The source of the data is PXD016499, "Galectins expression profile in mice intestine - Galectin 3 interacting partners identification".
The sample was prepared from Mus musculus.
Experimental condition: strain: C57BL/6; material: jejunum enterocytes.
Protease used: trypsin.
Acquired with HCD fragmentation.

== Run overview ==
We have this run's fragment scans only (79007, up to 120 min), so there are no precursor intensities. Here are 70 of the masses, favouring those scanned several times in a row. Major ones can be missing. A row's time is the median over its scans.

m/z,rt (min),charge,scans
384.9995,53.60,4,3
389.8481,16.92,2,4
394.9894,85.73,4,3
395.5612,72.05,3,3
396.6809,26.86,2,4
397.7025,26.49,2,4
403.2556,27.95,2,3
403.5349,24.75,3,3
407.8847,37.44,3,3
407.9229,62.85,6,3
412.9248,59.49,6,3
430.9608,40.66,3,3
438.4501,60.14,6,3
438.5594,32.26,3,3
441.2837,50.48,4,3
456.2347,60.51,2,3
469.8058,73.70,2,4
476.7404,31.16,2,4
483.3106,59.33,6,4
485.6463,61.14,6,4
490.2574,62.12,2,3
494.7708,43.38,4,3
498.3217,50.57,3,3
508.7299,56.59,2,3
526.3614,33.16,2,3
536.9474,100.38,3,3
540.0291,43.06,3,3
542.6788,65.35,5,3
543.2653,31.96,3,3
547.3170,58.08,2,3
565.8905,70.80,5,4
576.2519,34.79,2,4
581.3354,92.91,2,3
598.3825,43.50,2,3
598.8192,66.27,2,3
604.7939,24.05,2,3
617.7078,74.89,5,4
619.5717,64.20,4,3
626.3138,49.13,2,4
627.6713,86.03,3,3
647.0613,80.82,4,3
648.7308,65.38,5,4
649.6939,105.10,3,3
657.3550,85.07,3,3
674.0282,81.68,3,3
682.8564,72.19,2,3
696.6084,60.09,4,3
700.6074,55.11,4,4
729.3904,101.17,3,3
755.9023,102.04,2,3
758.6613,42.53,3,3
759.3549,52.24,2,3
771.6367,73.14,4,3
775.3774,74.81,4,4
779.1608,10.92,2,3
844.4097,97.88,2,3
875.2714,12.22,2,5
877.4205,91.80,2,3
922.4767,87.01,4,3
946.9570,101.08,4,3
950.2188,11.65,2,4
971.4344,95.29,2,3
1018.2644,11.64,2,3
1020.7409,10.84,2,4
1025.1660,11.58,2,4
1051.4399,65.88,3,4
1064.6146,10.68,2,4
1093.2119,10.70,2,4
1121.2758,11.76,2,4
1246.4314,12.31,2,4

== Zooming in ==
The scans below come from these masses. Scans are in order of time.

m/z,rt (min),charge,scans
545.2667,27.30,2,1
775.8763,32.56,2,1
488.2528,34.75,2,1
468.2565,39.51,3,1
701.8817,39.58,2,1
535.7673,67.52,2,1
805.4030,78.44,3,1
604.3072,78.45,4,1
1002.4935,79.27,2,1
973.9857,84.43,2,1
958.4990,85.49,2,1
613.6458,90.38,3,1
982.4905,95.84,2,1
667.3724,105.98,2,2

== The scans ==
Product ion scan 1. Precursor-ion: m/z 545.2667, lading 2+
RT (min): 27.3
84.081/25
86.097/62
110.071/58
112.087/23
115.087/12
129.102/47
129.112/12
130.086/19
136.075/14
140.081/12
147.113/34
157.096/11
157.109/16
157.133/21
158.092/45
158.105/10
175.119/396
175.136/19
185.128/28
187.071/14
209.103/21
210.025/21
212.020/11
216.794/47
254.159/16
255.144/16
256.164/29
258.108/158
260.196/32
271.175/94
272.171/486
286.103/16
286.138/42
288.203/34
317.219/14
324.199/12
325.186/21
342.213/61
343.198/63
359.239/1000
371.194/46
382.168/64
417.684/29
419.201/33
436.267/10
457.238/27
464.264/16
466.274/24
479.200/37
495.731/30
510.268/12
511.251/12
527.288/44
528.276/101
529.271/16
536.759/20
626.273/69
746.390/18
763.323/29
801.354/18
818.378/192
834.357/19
Putative peptide: VGVAHFGSC(+57.02)R
Probability correct: 99%
Annotation:
- Imm-H, 110.071
- Imm-R-NH3, 112.087
- a2, 129.102
- Imm-R, 129.112
- b2, 157.096
- y1-H2O, 157.109
- y1-NH3, 158.092
- y1, 175.119
- b3, 256.164
- y6(2+), 382.168
- y7(2+), 417.684
- a5, 436.267
- b5, 464.264
- y4, 479.200
- y9(2+), 495.731
- p-NH3(2+), 536.759
- y5, 626.273
- y6, 763.323
- y7, 834.357

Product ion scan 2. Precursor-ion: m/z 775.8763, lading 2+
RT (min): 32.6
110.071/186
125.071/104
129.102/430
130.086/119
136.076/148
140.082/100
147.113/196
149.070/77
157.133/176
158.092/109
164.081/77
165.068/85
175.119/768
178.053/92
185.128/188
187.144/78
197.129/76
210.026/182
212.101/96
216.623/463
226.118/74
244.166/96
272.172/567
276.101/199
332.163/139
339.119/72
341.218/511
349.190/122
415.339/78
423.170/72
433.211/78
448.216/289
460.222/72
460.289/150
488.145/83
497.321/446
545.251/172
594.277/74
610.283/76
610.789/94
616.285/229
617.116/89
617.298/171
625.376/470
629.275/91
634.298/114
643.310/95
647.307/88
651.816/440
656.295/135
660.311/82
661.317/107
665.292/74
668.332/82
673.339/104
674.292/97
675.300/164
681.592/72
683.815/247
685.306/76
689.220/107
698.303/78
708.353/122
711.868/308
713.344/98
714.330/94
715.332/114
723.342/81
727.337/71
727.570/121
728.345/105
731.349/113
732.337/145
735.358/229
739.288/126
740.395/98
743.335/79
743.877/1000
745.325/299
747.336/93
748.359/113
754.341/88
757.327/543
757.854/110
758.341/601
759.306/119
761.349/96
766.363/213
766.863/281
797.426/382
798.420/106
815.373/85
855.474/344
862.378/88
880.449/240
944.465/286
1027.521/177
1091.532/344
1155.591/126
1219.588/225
Putative peptide: ALM(+15.99)QFM(+15.99)GDQPKPR
Probability correct: 99%
Annotation:
- a2, 157.133
- y1-NH3, 158.092
- y1, 175.119
- b2, 185.128
- y2, 272.172
- b3, 332.163
- internal M(+15.99)QF, 423.170
- b4, 460.222
- y4, 497.321
- y5, 625.376
- y11-CH4SO(2+), 651.816
- y11-NH3(2+), 675.300
- y11(2+), 683.815
- y12-H2O(2+), 731.349
- p-CH4SO(2+), 743.877
- p-H2O(2+), 766.863
- y7, 797.426
- b8-CH4SO, 862.378
- y8, 944.465
- y9, 1091.532
- y10-CH4SO, 1155.591
- y10, 1219.588

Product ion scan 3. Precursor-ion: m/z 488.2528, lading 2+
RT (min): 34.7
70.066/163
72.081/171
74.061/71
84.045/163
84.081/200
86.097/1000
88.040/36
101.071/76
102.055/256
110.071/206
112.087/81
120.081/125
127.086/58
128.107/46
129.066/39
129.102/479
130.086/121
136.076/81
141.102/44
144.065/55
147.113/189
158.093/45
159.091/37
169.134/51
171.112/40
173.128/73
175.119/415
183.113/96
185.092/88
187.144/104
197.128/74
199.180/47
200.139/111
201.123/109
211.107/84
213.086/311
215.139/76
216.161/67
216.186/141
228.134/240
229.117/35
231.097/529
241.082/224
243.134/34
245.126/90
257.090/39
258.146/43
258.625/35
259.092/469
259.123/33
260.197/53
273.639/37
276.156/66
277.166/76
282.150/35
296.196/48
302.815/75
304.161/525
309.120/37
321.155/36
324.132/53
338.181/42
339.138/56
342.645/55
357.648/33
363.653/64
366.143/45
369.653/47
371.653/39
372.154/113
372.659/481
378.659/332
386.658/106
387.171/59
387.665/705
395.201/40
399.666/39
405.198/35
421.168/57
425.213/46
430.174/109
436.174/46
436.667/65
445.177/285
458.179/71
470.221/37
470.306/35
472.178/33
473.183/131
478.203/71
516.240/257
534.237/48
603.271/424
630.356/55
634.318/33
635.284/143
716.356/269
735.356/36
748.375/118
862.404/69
Putative peptide: LNLTEEEK
Probability correct: 99%
Annotation:
- Imm-T, 74.061
- Imm-E-H2O, 84.045
- Imm-K-NH3, 84.081
- Imm-L/I, 86.097
- Imm-E, 102.055
- y1-H2O, 129.102
- y1-NH3, 130.086
- y1, 147.113
- a2, 200.139
- b2-NH3, 211.107
- b2, 228.134
- y2-H2O, 258.146
- y2, 276.156
- y3, 405.198
- y4-H2O, 516.240
- y4, 534.237
- y5, 635.284
- y6, 748.375
- y7, 862.404

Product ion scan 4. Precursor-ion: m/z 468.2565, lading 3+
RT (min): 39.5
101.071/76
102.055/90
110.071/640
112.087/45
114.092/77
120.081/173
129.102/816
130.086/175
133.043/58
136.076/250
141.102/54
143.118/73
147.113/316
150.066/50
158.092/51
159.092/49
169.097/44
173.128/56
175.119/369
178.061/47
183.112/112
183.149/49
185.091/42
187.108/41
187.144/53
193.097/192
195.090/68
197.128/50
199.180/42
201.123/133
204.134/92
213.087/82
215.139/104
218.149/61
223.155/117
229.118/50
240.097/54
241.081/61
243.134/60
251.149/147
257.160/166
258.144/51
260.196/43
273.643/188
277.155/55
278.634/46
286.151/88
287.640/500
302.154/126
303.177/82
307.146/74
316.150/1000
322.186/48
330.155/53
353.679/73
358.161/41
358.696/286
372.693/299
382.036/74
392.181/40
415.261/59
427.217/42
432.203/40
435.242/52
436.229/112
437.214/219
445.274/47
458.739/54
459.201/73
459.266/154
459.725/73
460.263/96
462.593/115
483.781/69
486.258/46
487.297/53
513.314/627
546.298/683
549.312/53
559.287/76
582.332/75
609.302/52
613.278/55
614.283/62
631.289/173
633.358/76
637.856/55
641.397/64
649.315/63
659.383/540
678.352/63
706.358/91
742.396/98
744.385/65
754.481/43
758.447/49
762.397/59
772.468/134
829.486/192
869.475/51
Putative peptide: HLADHGLLSGVQR
Probability correct: 99%
Annotation:
- Imm-Q, 101.071
- Imm-H, 110.071
- Imm-R-NH3, 112.087
- y1-NH3, 158.092
- internal LS-CO, 173.128
- y1, 175.119
- internal LS-H2O, 183.112
- internal LS, 201.123
- a2, 223.155
- b2, 251.149
- b5-H2O(2+), 278.634
- y2-NH3, 286.151
- b5(2+), 287.640
- y2, 303.177
- b6-H2O(2+), 307.146
- b6(2+), 316.150
- b3, 322.186
- b7(2+), 372.693
- b4, 437.214
- y4, 459.266
- y9(2+), 483.781
- y5, 546.298
- b6-H2O, 613.278
- b6, 631.289
- y12(2+), 633.358
- y6, 659.383
- b7, 744.385
- y7, 772.468
- y8, 829.486
Probable co-eluting peptide: KEDLYLKPIQR [z=3] - b2 258.144, b4 486.258, y4 513.314, b5 649.315, b6 762.397

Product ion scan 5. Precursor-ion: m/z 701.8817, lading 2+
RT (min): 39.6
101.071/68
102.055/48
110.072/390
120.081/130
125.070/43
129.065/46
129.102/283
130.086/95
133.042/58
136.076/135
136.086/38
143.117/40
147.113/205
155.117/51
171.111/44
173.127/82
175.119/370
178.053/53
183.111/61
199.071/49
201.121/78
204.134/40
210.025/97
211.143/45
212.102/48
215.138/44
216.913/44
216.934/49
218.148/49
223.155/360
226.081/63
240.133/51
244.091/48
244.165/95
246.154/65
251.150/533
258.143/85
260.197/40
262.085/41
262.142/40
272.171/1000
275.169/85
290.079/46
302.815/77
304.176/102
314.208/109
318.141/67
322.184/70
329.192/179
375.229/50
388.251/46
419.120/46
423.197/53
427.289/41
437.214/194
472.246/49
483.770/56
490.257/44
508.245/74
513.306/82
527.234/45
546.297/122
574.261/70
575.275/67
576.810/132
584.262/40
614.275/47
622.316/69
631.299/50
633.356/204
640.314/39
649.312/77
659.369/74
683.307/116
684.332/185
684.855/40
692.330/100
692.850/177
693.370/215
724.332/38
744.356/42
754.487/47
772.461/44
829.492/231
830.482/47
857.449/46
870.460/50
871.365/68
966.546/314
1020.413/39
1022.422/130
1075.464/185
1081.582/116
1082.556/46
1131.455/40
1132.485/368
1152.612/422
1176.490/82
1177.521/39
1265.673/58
The same neutral mass as scan 4, in a different charge state and at about the same time. The peaks in common include scan 4's b4, b6, y1, y5, y7, y8, y9(2+) and y12(2+).
Putative peptide: HLADHGLLSGVQR
Probability correct: 99%
Annotation:
- Imm-Q, 101.071
- Imm-H, 110.072
- y1, 175.119
- a2, 223.155
- internal LSG-H2O, 240.133
- b2, 251.150
- internal LSG, 258.143
- b3-H2O, 304.176
- internal LLS, 314.208
- b3, 322.184
- internal DHGL, 423.197
- b4, 437.214
- y9(2+), 483.770
- y5, 546.297
- y11(2+), 576.810
- b6, 631.299
- y12(2+), 633.356
- p-NH3(2+), 693.370
- y7, 772.461
- y8, 829.492
- b8, 857.449
- y9, 966.546
- y10, 1081.582
- b11-H2O, 1082.556
- y11, 1152.612
- y12, 1265.673

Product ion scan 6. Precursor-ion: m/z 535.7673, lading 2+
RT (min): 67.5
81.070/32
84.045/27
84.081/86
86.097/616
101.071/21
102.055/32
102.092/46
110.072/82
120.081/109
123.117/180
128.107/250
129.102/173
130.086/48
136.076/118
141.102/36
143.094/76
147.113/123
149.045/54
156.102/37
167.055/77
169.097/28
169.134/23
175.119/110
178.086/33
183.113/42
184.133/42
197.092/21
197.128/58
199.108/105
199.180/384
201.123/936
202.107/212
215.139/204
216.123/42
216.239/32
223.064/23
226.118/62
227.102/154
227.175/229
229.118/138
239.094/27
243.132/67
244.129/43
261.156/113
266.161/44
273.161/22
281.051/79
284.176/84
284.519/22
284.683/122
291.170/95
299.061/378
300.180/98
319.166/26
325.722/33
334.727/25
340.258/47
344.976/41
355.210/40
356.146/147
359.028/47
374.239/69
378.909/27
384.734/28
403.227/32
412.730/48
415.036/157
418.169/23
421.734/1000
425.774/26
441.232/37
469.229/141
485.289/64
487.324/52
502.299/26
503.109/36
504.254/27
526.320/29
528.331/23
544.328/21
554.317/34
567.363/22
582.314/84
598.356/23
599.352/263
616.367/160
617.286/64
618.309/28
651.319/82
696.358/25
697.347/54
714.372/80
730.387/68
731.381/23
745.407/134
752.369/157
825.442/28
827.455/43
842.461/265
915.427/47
Putative peptide: (+42.01)-IYTFNQSR
Probability correct: 45%
Annotation:
- Imm-Q-NH3, 84.045
- Imm-L/I, 86.097
- Imm-Q, 101.071
- Imm-F, 120.081
- a1, 128.107
- Imm-Y, 136.076
- b1, 156.102
- y1, 175.119
- a2, 291.170
- b2, 319.166
- y4, 504.254
- y5, 651.319
- y6, 752.369
- y7, 915.427

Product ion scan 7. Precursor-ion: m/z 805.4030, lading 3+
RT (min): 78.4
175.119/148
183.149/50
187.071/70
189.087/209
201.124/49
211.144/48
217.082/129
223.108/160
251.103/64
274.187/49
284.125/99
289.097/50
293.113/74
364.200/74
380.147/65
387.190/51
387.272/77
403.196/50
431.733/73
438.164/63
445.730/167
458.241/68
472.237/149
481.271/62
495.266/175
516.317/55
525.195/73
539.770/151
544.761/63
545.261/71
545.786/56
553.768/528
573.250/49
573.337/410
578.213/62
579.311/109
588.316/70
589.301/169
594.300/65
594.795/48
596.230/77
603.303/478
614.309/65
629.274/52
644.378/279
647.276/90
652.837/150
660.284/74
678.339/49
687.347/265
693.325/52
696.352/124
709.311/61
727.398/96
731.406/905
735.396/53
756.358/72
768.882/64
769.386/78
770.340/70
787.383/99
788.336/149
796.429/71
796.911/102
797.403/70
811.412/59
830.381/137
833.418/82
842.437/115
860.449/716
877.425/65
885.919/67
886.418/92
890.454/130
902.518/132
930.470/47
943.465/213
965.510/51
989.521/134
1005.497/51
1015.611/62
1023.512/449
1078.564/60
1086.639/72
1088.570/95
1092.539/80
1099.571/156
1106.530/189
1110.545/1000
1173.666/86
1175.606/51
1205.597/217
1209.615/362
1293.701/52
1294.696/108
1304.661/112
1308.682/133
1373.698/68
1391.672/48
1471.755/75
Putative peptide: DTPLEHHLYVVSYESAGEIVR
Probability correct: 99%
Annotation:
- y1, 175.119
- internal PL-CO, 183.149
- internal GE, 187.071
- a2, 189.087
- internal PL, 211.144
- b2, 217.082
- internal SY-CO, 223.108
- internal SY, 251.103
- y2, 274.187
- internal YE, 293.113
- internal SYE, 380.147
- y3, 387.272
- b8(2+), 472.237
- y4, 516.317
- b9-H2O(2+), 544.761
- b9-H2O(2+) iso1, 545.261
- b9(2+), 553.768
- y5, 573.337
- b10-H2O(2+), 594.300
- b10(2+), 603.303
- internal PLEHH, 614.309
- y6, 644.378
- b11(2+), 652.837
- b12-H2O(2+), 687.347
- b6, 693.325
- b12(2+), 696.352
- y7, 731.406
- b13-H2O(2+), 768.882
- b13-H2O(2+) iso1, 769.386
- b7, 830.381
- y8-H2O, 842.437
- y8, 860.449
- b15(2+), 885.919
- b15(2+) iso1, 886.418
- b8, 943.465
- y9-H2O, 1005.497
- y9, 1023.512
- y10-H2O, 1092.539
- y19(2+), 1099.571
- b9, 1106.530
- y10, 1110.545
- b10, 1205.597
- y11, 1209.615
- b11, 1304.661
- y12, 1308.682
- b12-H2O, 1373.698
- y13, 1471.755

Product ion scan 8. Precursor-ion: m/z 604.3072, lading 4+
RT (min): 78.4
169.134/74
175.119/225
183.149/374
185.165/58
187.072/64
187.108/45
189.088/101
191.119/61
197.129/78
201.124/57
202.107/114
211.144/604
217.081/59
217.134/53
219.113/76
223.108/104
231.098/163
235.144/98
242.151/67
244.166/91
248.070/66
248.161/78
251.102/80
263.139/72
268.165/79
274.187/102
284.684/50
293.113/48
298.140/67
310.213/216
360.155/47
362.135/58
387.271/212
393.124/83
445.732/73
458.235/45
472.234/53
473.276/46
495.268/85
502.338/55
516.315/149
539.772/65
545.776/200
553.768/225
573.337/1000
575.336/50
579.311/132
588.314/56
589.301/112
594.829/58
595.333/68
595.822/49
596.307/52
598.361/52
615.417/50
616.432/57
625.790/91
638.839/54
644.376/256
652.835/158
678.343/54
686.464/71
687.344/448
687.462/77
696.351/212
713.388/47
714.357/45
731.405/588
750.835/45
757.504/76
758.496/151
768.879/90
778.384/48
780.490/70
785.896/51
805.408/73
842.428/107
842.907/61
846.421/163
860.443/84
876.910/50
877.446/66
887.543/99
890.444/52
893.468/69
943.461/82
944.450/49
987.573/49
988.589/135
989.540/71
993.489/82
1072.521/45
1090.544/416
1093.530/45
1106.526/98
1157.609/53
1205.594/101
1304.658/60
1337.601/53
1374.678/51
Same neutral mass as scan 7, in a different charge state and at about the same time. Shared peaks include that scan's y1, y2, y3, y4, y5, y6, y7 and y8.
Putative peptide: DTPLEHHLYVVSYESAGEIVR
Probability correct: 99%
Annotation:
- y1, 175.119
- internal PL-CO, 183.149
- internal GE, 187.072
- internal VS, 187.108
- a2, 189.088
- internal PL, 211.144
- b2, 217.081
- internal SY-CO, 223.108
- internal YV-CO, 235.144
- internal SY, 251.102
- internal YV, 263.139
- y2, 274.187
- internal YE, 293.113
- y3, 387.271
- b8(2+), 472.234
- y4, 516.315
- b9(2+), 553.768
- y5, 573.337
- y11-H2O(2+), 596.307
- y6, 644.376
- b11(2+), 652.835
- b12-H2O(2+), 687.344
- b12(2+), 696.351
- y7-H2O, 713.388
- y7, 731.405
- b13-H2O(2+), 768.879
- p(3+), 805.408
- y8-H2O, 842.428
- y8, 860.443
- b15-H2O(2+), 876.910
- b8, 943.461
- b9, 1106.526
- b10, 1205.594
- b11, 1304.658

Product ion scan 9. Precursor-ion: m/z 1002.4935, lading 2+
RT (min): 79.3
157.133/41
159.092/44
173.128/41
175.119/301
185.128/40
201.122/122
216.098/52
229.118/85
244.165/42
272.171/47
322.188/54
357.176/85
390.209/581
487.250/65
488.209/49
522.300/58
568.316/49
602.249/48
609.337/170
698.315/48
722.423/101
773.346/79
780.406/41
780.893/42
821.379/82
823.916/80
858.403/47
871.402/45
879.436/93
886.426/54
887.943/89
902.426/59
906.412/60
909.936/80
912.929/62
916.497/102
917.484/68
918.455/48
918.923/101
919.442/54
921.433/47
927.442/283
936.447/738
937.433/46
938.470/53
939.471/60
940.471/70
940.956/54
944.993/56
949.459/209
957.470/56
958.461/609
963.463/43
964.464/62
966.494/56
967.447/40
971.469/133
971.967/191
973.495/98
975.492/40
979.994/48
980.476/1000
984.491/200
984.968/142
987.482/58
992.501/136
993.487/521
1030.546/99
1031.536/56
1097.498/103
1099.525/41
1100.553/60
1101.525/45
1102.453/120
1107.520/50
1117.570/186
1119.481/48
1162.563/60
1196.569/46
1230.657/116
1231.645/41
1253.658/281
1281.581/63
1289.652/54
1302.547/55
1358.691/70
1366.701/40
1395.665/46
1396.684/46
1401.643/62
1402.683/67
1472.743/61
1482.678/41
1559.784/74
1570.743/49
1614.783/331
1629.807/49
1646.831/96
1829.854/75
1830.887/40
Putative peptide: DLQSSNQLSDH(+57.02)ISSLFR
Probability correct: 70%
Annotation:
- y1, 175.119
- a2, 201.122
- b2, 229.118
- y2, 322.188
- b3, 357.176
- y4, 522.300
- y5, 609.337
- y6, 722.423
- b7, 773.346
- y13(2+), 780.893
- y15-H2O(2+), 879.436
- b8, 886.426
- y7, 916.497
- y16(2+), 944.993
- p-H2O(2+), 993.487
- y8, 1031.536
- y9-H2O, 1100.553
- y9-NH3, 1101.525
- y10, 1231.645
- b12, 1395.665
- b13, 1482.678
- y14-H2O, 1629.807
- b16, 1829.854

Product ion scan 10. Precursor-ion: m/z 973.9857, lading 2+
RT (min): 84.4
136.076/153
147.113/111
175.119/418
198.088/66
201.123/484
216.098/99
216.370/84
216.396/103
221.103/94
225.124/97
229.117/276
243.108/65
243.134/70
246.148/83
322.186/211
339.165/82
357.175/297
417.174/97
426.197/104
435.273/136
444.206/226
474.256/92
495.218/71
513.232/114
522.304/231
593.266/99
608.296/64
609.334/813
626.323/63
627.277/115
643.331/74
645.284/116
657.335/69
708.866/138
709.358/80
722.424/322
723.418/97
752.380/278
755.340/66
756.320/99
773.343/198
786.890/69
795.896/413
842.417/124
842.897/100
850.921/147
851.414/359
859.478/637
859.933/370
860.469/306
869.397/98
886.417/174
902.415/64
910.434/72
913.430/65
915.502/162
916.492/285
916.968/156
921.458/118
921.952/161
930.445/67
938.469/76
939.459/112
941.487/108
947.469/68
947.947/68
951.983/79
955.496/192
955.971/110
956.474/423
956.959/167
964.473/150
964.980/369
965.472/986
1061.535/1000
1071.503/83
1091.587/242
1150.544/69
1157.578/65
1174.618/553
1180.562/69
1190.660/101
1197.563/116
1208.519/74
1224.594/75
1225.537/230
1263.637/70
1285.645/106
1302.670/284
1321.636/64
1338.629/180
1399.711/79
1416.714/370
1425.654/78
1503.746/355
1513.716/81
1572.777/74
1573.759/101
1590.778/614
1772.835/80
Putative peptide: DLQSSNQLSDHISSLFR
Probability correct: 99%
Annotation:
- y1, 175.119
- internal QS-H2O, 198.088
- a2, 201.123
- internal QS, 216.098
- b2, 229.117
- internal NQ, 243.108
- y2, 322.186
- b3-H2O, 339.165
- b3, 357.175
- internal QSSN, 417.174
- b4-H2O, 426.197
- y3, 435.273
- b4, 444.206
- b5-H2O, 513.232
- y4, 522.304
- y5, 609.334
- b6-H2O, 627.277
- y11-NH3(2+), 643.331
- b6, 645.284
- y12(2+), 708.866
- y6, 722.424
- y13(2+), 752.380
- b7-H2O, 755.340
- b7-NH3, 756.320
- b7, 773.343
- y14-H2O(2+), 786.890
- y14(2+), 795.896
- y15-H2O(2+), 850.921
- y15-NH3(2+), 851.414
- y7, 859.478
- y15(2+), 859.933
- b8-NH3, 869.397
- b8, 886.417
- p-H2O(2+), 964.980
- p-NH3(2+), 965.472
- y9, 1061.535
- y10-NH3, 1157.578
- y10, 1174.618
- b11-NH3, 1208.519
- b11, 1225.537
- y11-NH3, 1285.645
- y11, 1302.670
- b12, 1338.629
- y12-NH3, 1399.711
- y12, 1416.714
- b13, 1425.654
- y13, 1503.746
- y14-H2O, 1572.777
- y14-NH3, 1573.759
- y14, 1590.778
- b16, 1772.835

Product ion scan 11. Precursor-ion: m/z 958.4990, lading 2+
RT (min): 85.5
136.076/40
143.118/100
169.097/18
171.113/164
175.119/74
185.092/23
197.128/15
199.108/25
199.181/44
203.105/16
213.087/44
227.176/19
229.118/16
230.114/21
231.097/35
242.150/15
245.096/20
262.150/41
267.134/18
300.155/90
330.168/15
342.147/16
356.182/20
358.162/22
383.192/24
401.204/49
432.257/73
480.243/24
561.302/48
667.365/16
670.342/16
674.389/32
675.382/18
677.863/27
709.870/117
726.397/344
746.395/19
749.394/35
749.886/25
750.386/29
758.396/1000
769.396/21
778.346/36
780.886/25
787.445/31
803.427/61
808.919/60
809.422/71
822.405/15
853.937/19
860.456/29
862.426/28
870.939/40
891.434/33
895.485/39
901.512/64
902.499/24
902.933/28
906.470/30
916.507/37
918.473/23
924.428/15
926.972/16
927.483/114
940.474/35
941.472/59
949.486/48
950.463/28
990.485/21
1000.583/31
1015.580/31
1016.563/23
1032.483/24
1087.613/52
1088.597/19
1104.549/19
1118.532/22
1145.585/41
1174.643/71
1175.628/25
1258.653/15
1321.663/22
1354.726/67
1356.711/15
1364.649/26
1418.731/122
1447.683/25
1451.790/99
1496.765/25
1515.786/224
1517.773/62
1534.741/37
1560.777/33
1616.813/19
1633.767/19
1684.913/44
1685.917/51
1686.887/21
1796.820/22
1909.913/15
Putative peptide: AVETPPM(+15.99)SSVNLLEGLSR
Probability correct: 90%
Annotation:
- a2, 143.118
- b2, 171.113
- y1, 175.119
- internal TP, 199.108
- internal LL-CO, 199.181
- internal ET-CO, 203.105
- internal ET-H2O, 213.087
- internal LL, 227.176
- internal VE, 229.118
- internal ET, 231.097
- internal PM(+15.99), 245.096
- y2, 262.150
- b3, 300.155
- internal VET, 330.168
- internal PPM(+15.99), 342.147
- b4-H2O, 383.192
- b4, 401.204
- y4, 432.257
- b5-H2O, 480.243
- y5, 561.302
- y6, 674.389
- y13(2+), 709.870
- y14-CH4SO(2+), 726.397
- y14-H2O(2+), 749.394
- y14-NH3(2+), 749.886
- y14-NH3(2+) iso1, 750.386
- y14(2+), 758.396
- y15(2+), 808.919
- y15(2+) iso1, 809.422
- y8, 901.512
- p-H2O(2+), 949.486
- y9, 1000.583
- y10, 1087.613
- y11, 1174.643
- y13-CH4SO, 1354.726
- y13, 1418.731
- y14-CH4SO, 1451.790
- y14, 1515.786

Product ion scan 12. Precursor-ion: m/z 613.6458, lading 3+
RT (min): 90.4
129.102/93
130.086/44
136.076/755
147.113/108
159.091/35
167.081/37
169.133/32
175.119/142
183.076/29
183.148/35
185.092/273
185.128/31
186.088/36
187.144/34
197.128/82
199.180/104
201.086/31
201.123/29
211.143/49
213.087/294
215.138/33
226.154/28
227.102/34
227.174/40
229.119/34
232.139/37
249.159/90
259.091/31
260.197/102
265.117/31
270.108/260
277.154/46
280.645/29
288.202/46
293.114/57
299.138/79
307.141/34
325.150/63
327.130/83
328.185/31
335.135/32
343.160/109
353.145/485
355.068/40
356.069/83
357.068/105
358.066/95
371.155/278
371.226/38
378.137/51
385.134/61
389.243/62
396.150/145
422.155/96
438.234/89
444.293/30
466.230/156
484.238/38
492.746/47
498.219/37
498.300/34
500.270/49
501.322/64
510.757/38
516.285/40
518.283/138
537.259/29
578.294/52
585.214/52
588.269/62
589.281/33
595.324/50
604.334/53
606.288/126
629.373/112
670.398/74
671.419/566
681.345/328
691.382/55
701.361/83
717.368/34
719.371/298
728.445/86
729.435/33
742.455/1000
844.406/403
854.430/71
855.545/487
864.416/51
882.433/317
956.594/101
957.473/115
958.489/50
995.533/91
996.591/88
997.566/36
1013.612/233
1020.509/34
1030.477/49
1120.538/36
Putative peptide: EEHPLLYLYYEELK
Probability correct: 99%
Annotation:
- y1-H2O, 129.102
- y1-NH3, 130.086
- Imm-Y, 136.076
- y1, 147.113
- b2, 259.091
- y2, 260.197
- y3-H2O, 371.226
- b3-H2O, 378.137
- y3, 389.243
- b3, 396.150
- internal YEE, 422.155
- y4-H2O, 500.270
- y4, 518.283
- a5, 578.294
- internal YYEE, 585.214
- b5, 606.288
- y5, 681.345
- b6-H2O, 701.361
- b6, 719.371
- y6, 844.406
- b7-H2O, 864.416
- b7, 882.433

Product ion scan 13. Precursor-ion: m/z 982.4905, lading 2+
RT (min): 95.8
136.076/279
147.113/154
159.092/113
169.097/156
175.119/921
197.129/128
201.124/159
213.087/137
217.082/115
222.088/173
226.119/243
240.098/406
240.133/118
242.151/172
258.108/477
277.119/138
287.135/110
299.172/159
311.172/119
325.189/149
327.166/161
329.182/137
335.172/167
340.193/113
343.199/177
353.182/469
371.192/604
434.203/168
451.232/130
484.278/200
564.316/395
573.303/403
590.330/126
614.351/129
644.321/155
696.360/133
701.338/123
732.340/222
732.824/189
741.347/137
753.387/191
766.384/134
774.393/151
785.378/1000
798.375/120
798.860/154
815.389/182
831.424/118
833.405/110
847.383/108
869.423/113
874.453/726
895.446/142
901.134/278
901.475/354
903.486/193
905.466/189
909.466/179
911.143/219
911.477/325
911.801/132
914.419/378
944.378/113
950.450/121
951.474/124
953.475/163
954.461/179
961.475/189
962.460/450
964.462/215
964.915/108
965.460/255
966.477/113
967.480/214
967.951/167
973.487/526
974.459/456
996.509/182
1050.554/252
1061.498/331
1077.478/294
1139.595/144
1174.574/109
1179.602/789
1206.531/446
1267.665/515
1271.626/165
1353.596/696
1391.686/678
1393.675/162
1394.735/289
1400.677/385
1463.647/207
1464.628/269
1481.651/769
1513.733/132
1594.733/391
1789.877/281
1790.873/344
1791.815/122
Putative peptide: SESIRPDEFPLEIFER
Probability correct: 99%
Annotation:
- y1, 175.119
- b2, 217.082
- y2-NH3, 287.135
- y3-NH3, 434.203
- y3, 451.232
- y4, 564.316
- b5, 573.303
- y12(2+), 774.393
- b7, 785.378
- y14(2+), 874.453
- b15(2+), 895.446
- y7, 903.486
- b8, 914.419
- p-H2O(2+), 973.487
- y8, 1050.554
- b9, 1061.498
- y9, 1179.602
- b11, 1271.626
- y11, 1391.686
- b12, 1400.677
- b13, 1513.733
- b15, 1789.877
- b15 iso1, 1790.873

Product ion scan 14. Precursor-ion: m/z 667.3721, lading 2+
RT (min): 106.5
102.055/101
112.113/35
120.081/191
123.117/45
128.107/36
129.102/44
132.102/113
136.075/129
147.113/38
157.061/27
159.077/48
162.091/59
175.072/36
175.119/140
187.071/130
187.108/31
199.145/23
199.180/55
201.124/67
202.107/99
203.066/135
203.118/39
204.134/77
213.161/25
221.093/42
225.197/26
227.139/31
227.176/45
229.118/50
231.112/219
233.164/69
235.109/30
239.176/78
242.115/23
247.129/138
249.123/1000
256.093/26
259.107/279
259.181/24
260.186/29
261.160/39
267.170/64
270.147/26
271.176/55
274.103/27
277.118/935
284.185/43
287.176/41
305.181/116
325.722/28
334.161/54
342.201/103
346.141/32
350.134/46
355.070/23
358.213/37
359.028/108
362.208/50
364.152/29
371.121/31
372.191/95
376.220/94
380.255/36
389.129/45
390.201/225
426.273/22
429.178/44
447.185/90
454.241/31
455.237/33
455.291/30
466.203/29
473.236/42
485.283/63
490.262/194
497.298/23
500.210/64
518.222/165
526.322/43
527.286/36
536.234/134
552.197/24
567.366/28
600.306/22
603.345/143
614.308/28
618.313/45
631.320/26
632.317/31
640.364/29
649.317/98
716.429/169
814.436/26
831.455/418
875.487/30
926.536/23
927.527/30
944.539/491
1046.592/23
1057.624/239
Putative peptide: (+42.01)-SFLLDLLNATGK
Probability correct: 80%
Annotation:
- a1, 102.055
- Imm-F, 120.081
- y1-H2O, 129.102
- y1, 147.113
- internal TG, 159.077
- y2-NH3, 187.108
- internal LL-CO, 199.180
- internal LD-CO, 201.124
- y2, 204.134
- internal LL, 227.176
- internal LD, 229.118
- internal FL-CO, 233.164
- a2, 249.123
- b2-H2O, 259.107
- internal FL, 261.160
- b2, 277.118
- y3, 305.181
- internal LLD, 342.201
- a3, 362.208
- b3-H2O, 372.191
- y4, 376.220
- b3, 390.201
- y5-NH3, 473.236
- y5, 490.262
- b5-H2O, 600.306
- y6, 603.345
- b5, 618.313
- y7, 716.429
- y8-NH3, 814.436
- y8, 831.455
- y9-H2O, 926.536
- y9, 944.539
- y10, 1057.624

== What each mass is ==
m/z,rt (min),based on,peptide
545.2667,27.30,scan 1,VGVAHFGSC(+57.02)R
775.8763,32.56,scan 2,ALM(+15.99)QFM(+15.99)GDQPKPR
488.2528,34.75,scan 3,LNLTEEEK
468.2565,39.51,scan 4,HLADHGLLSGVQR
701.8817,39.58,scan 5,HLADHGLLSGVQR
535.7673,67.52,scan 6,(+42.01)-IYTFNQSR (only a guess)
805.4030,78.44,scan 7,DTPLEHHLYVVSYESAGEIVR
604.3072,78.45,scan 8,DTPLEHHLYVVSYESAGEIVR
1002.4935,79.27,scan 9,DLQSSNQLSDH(+57.02)ISSLFR (uncertain)
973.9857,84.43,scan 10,DLQSSNQLSDHISSLFR
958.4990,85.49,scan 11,AVETPPM(+15.99)SSVNLLEGLSR
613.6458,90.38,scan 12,EEHPLLYLYYEELK
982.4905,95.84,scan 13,SESIRPDEFPLEIFER
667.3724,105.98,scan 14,(+42.01)-SFLLDLLNATGK (uncertain)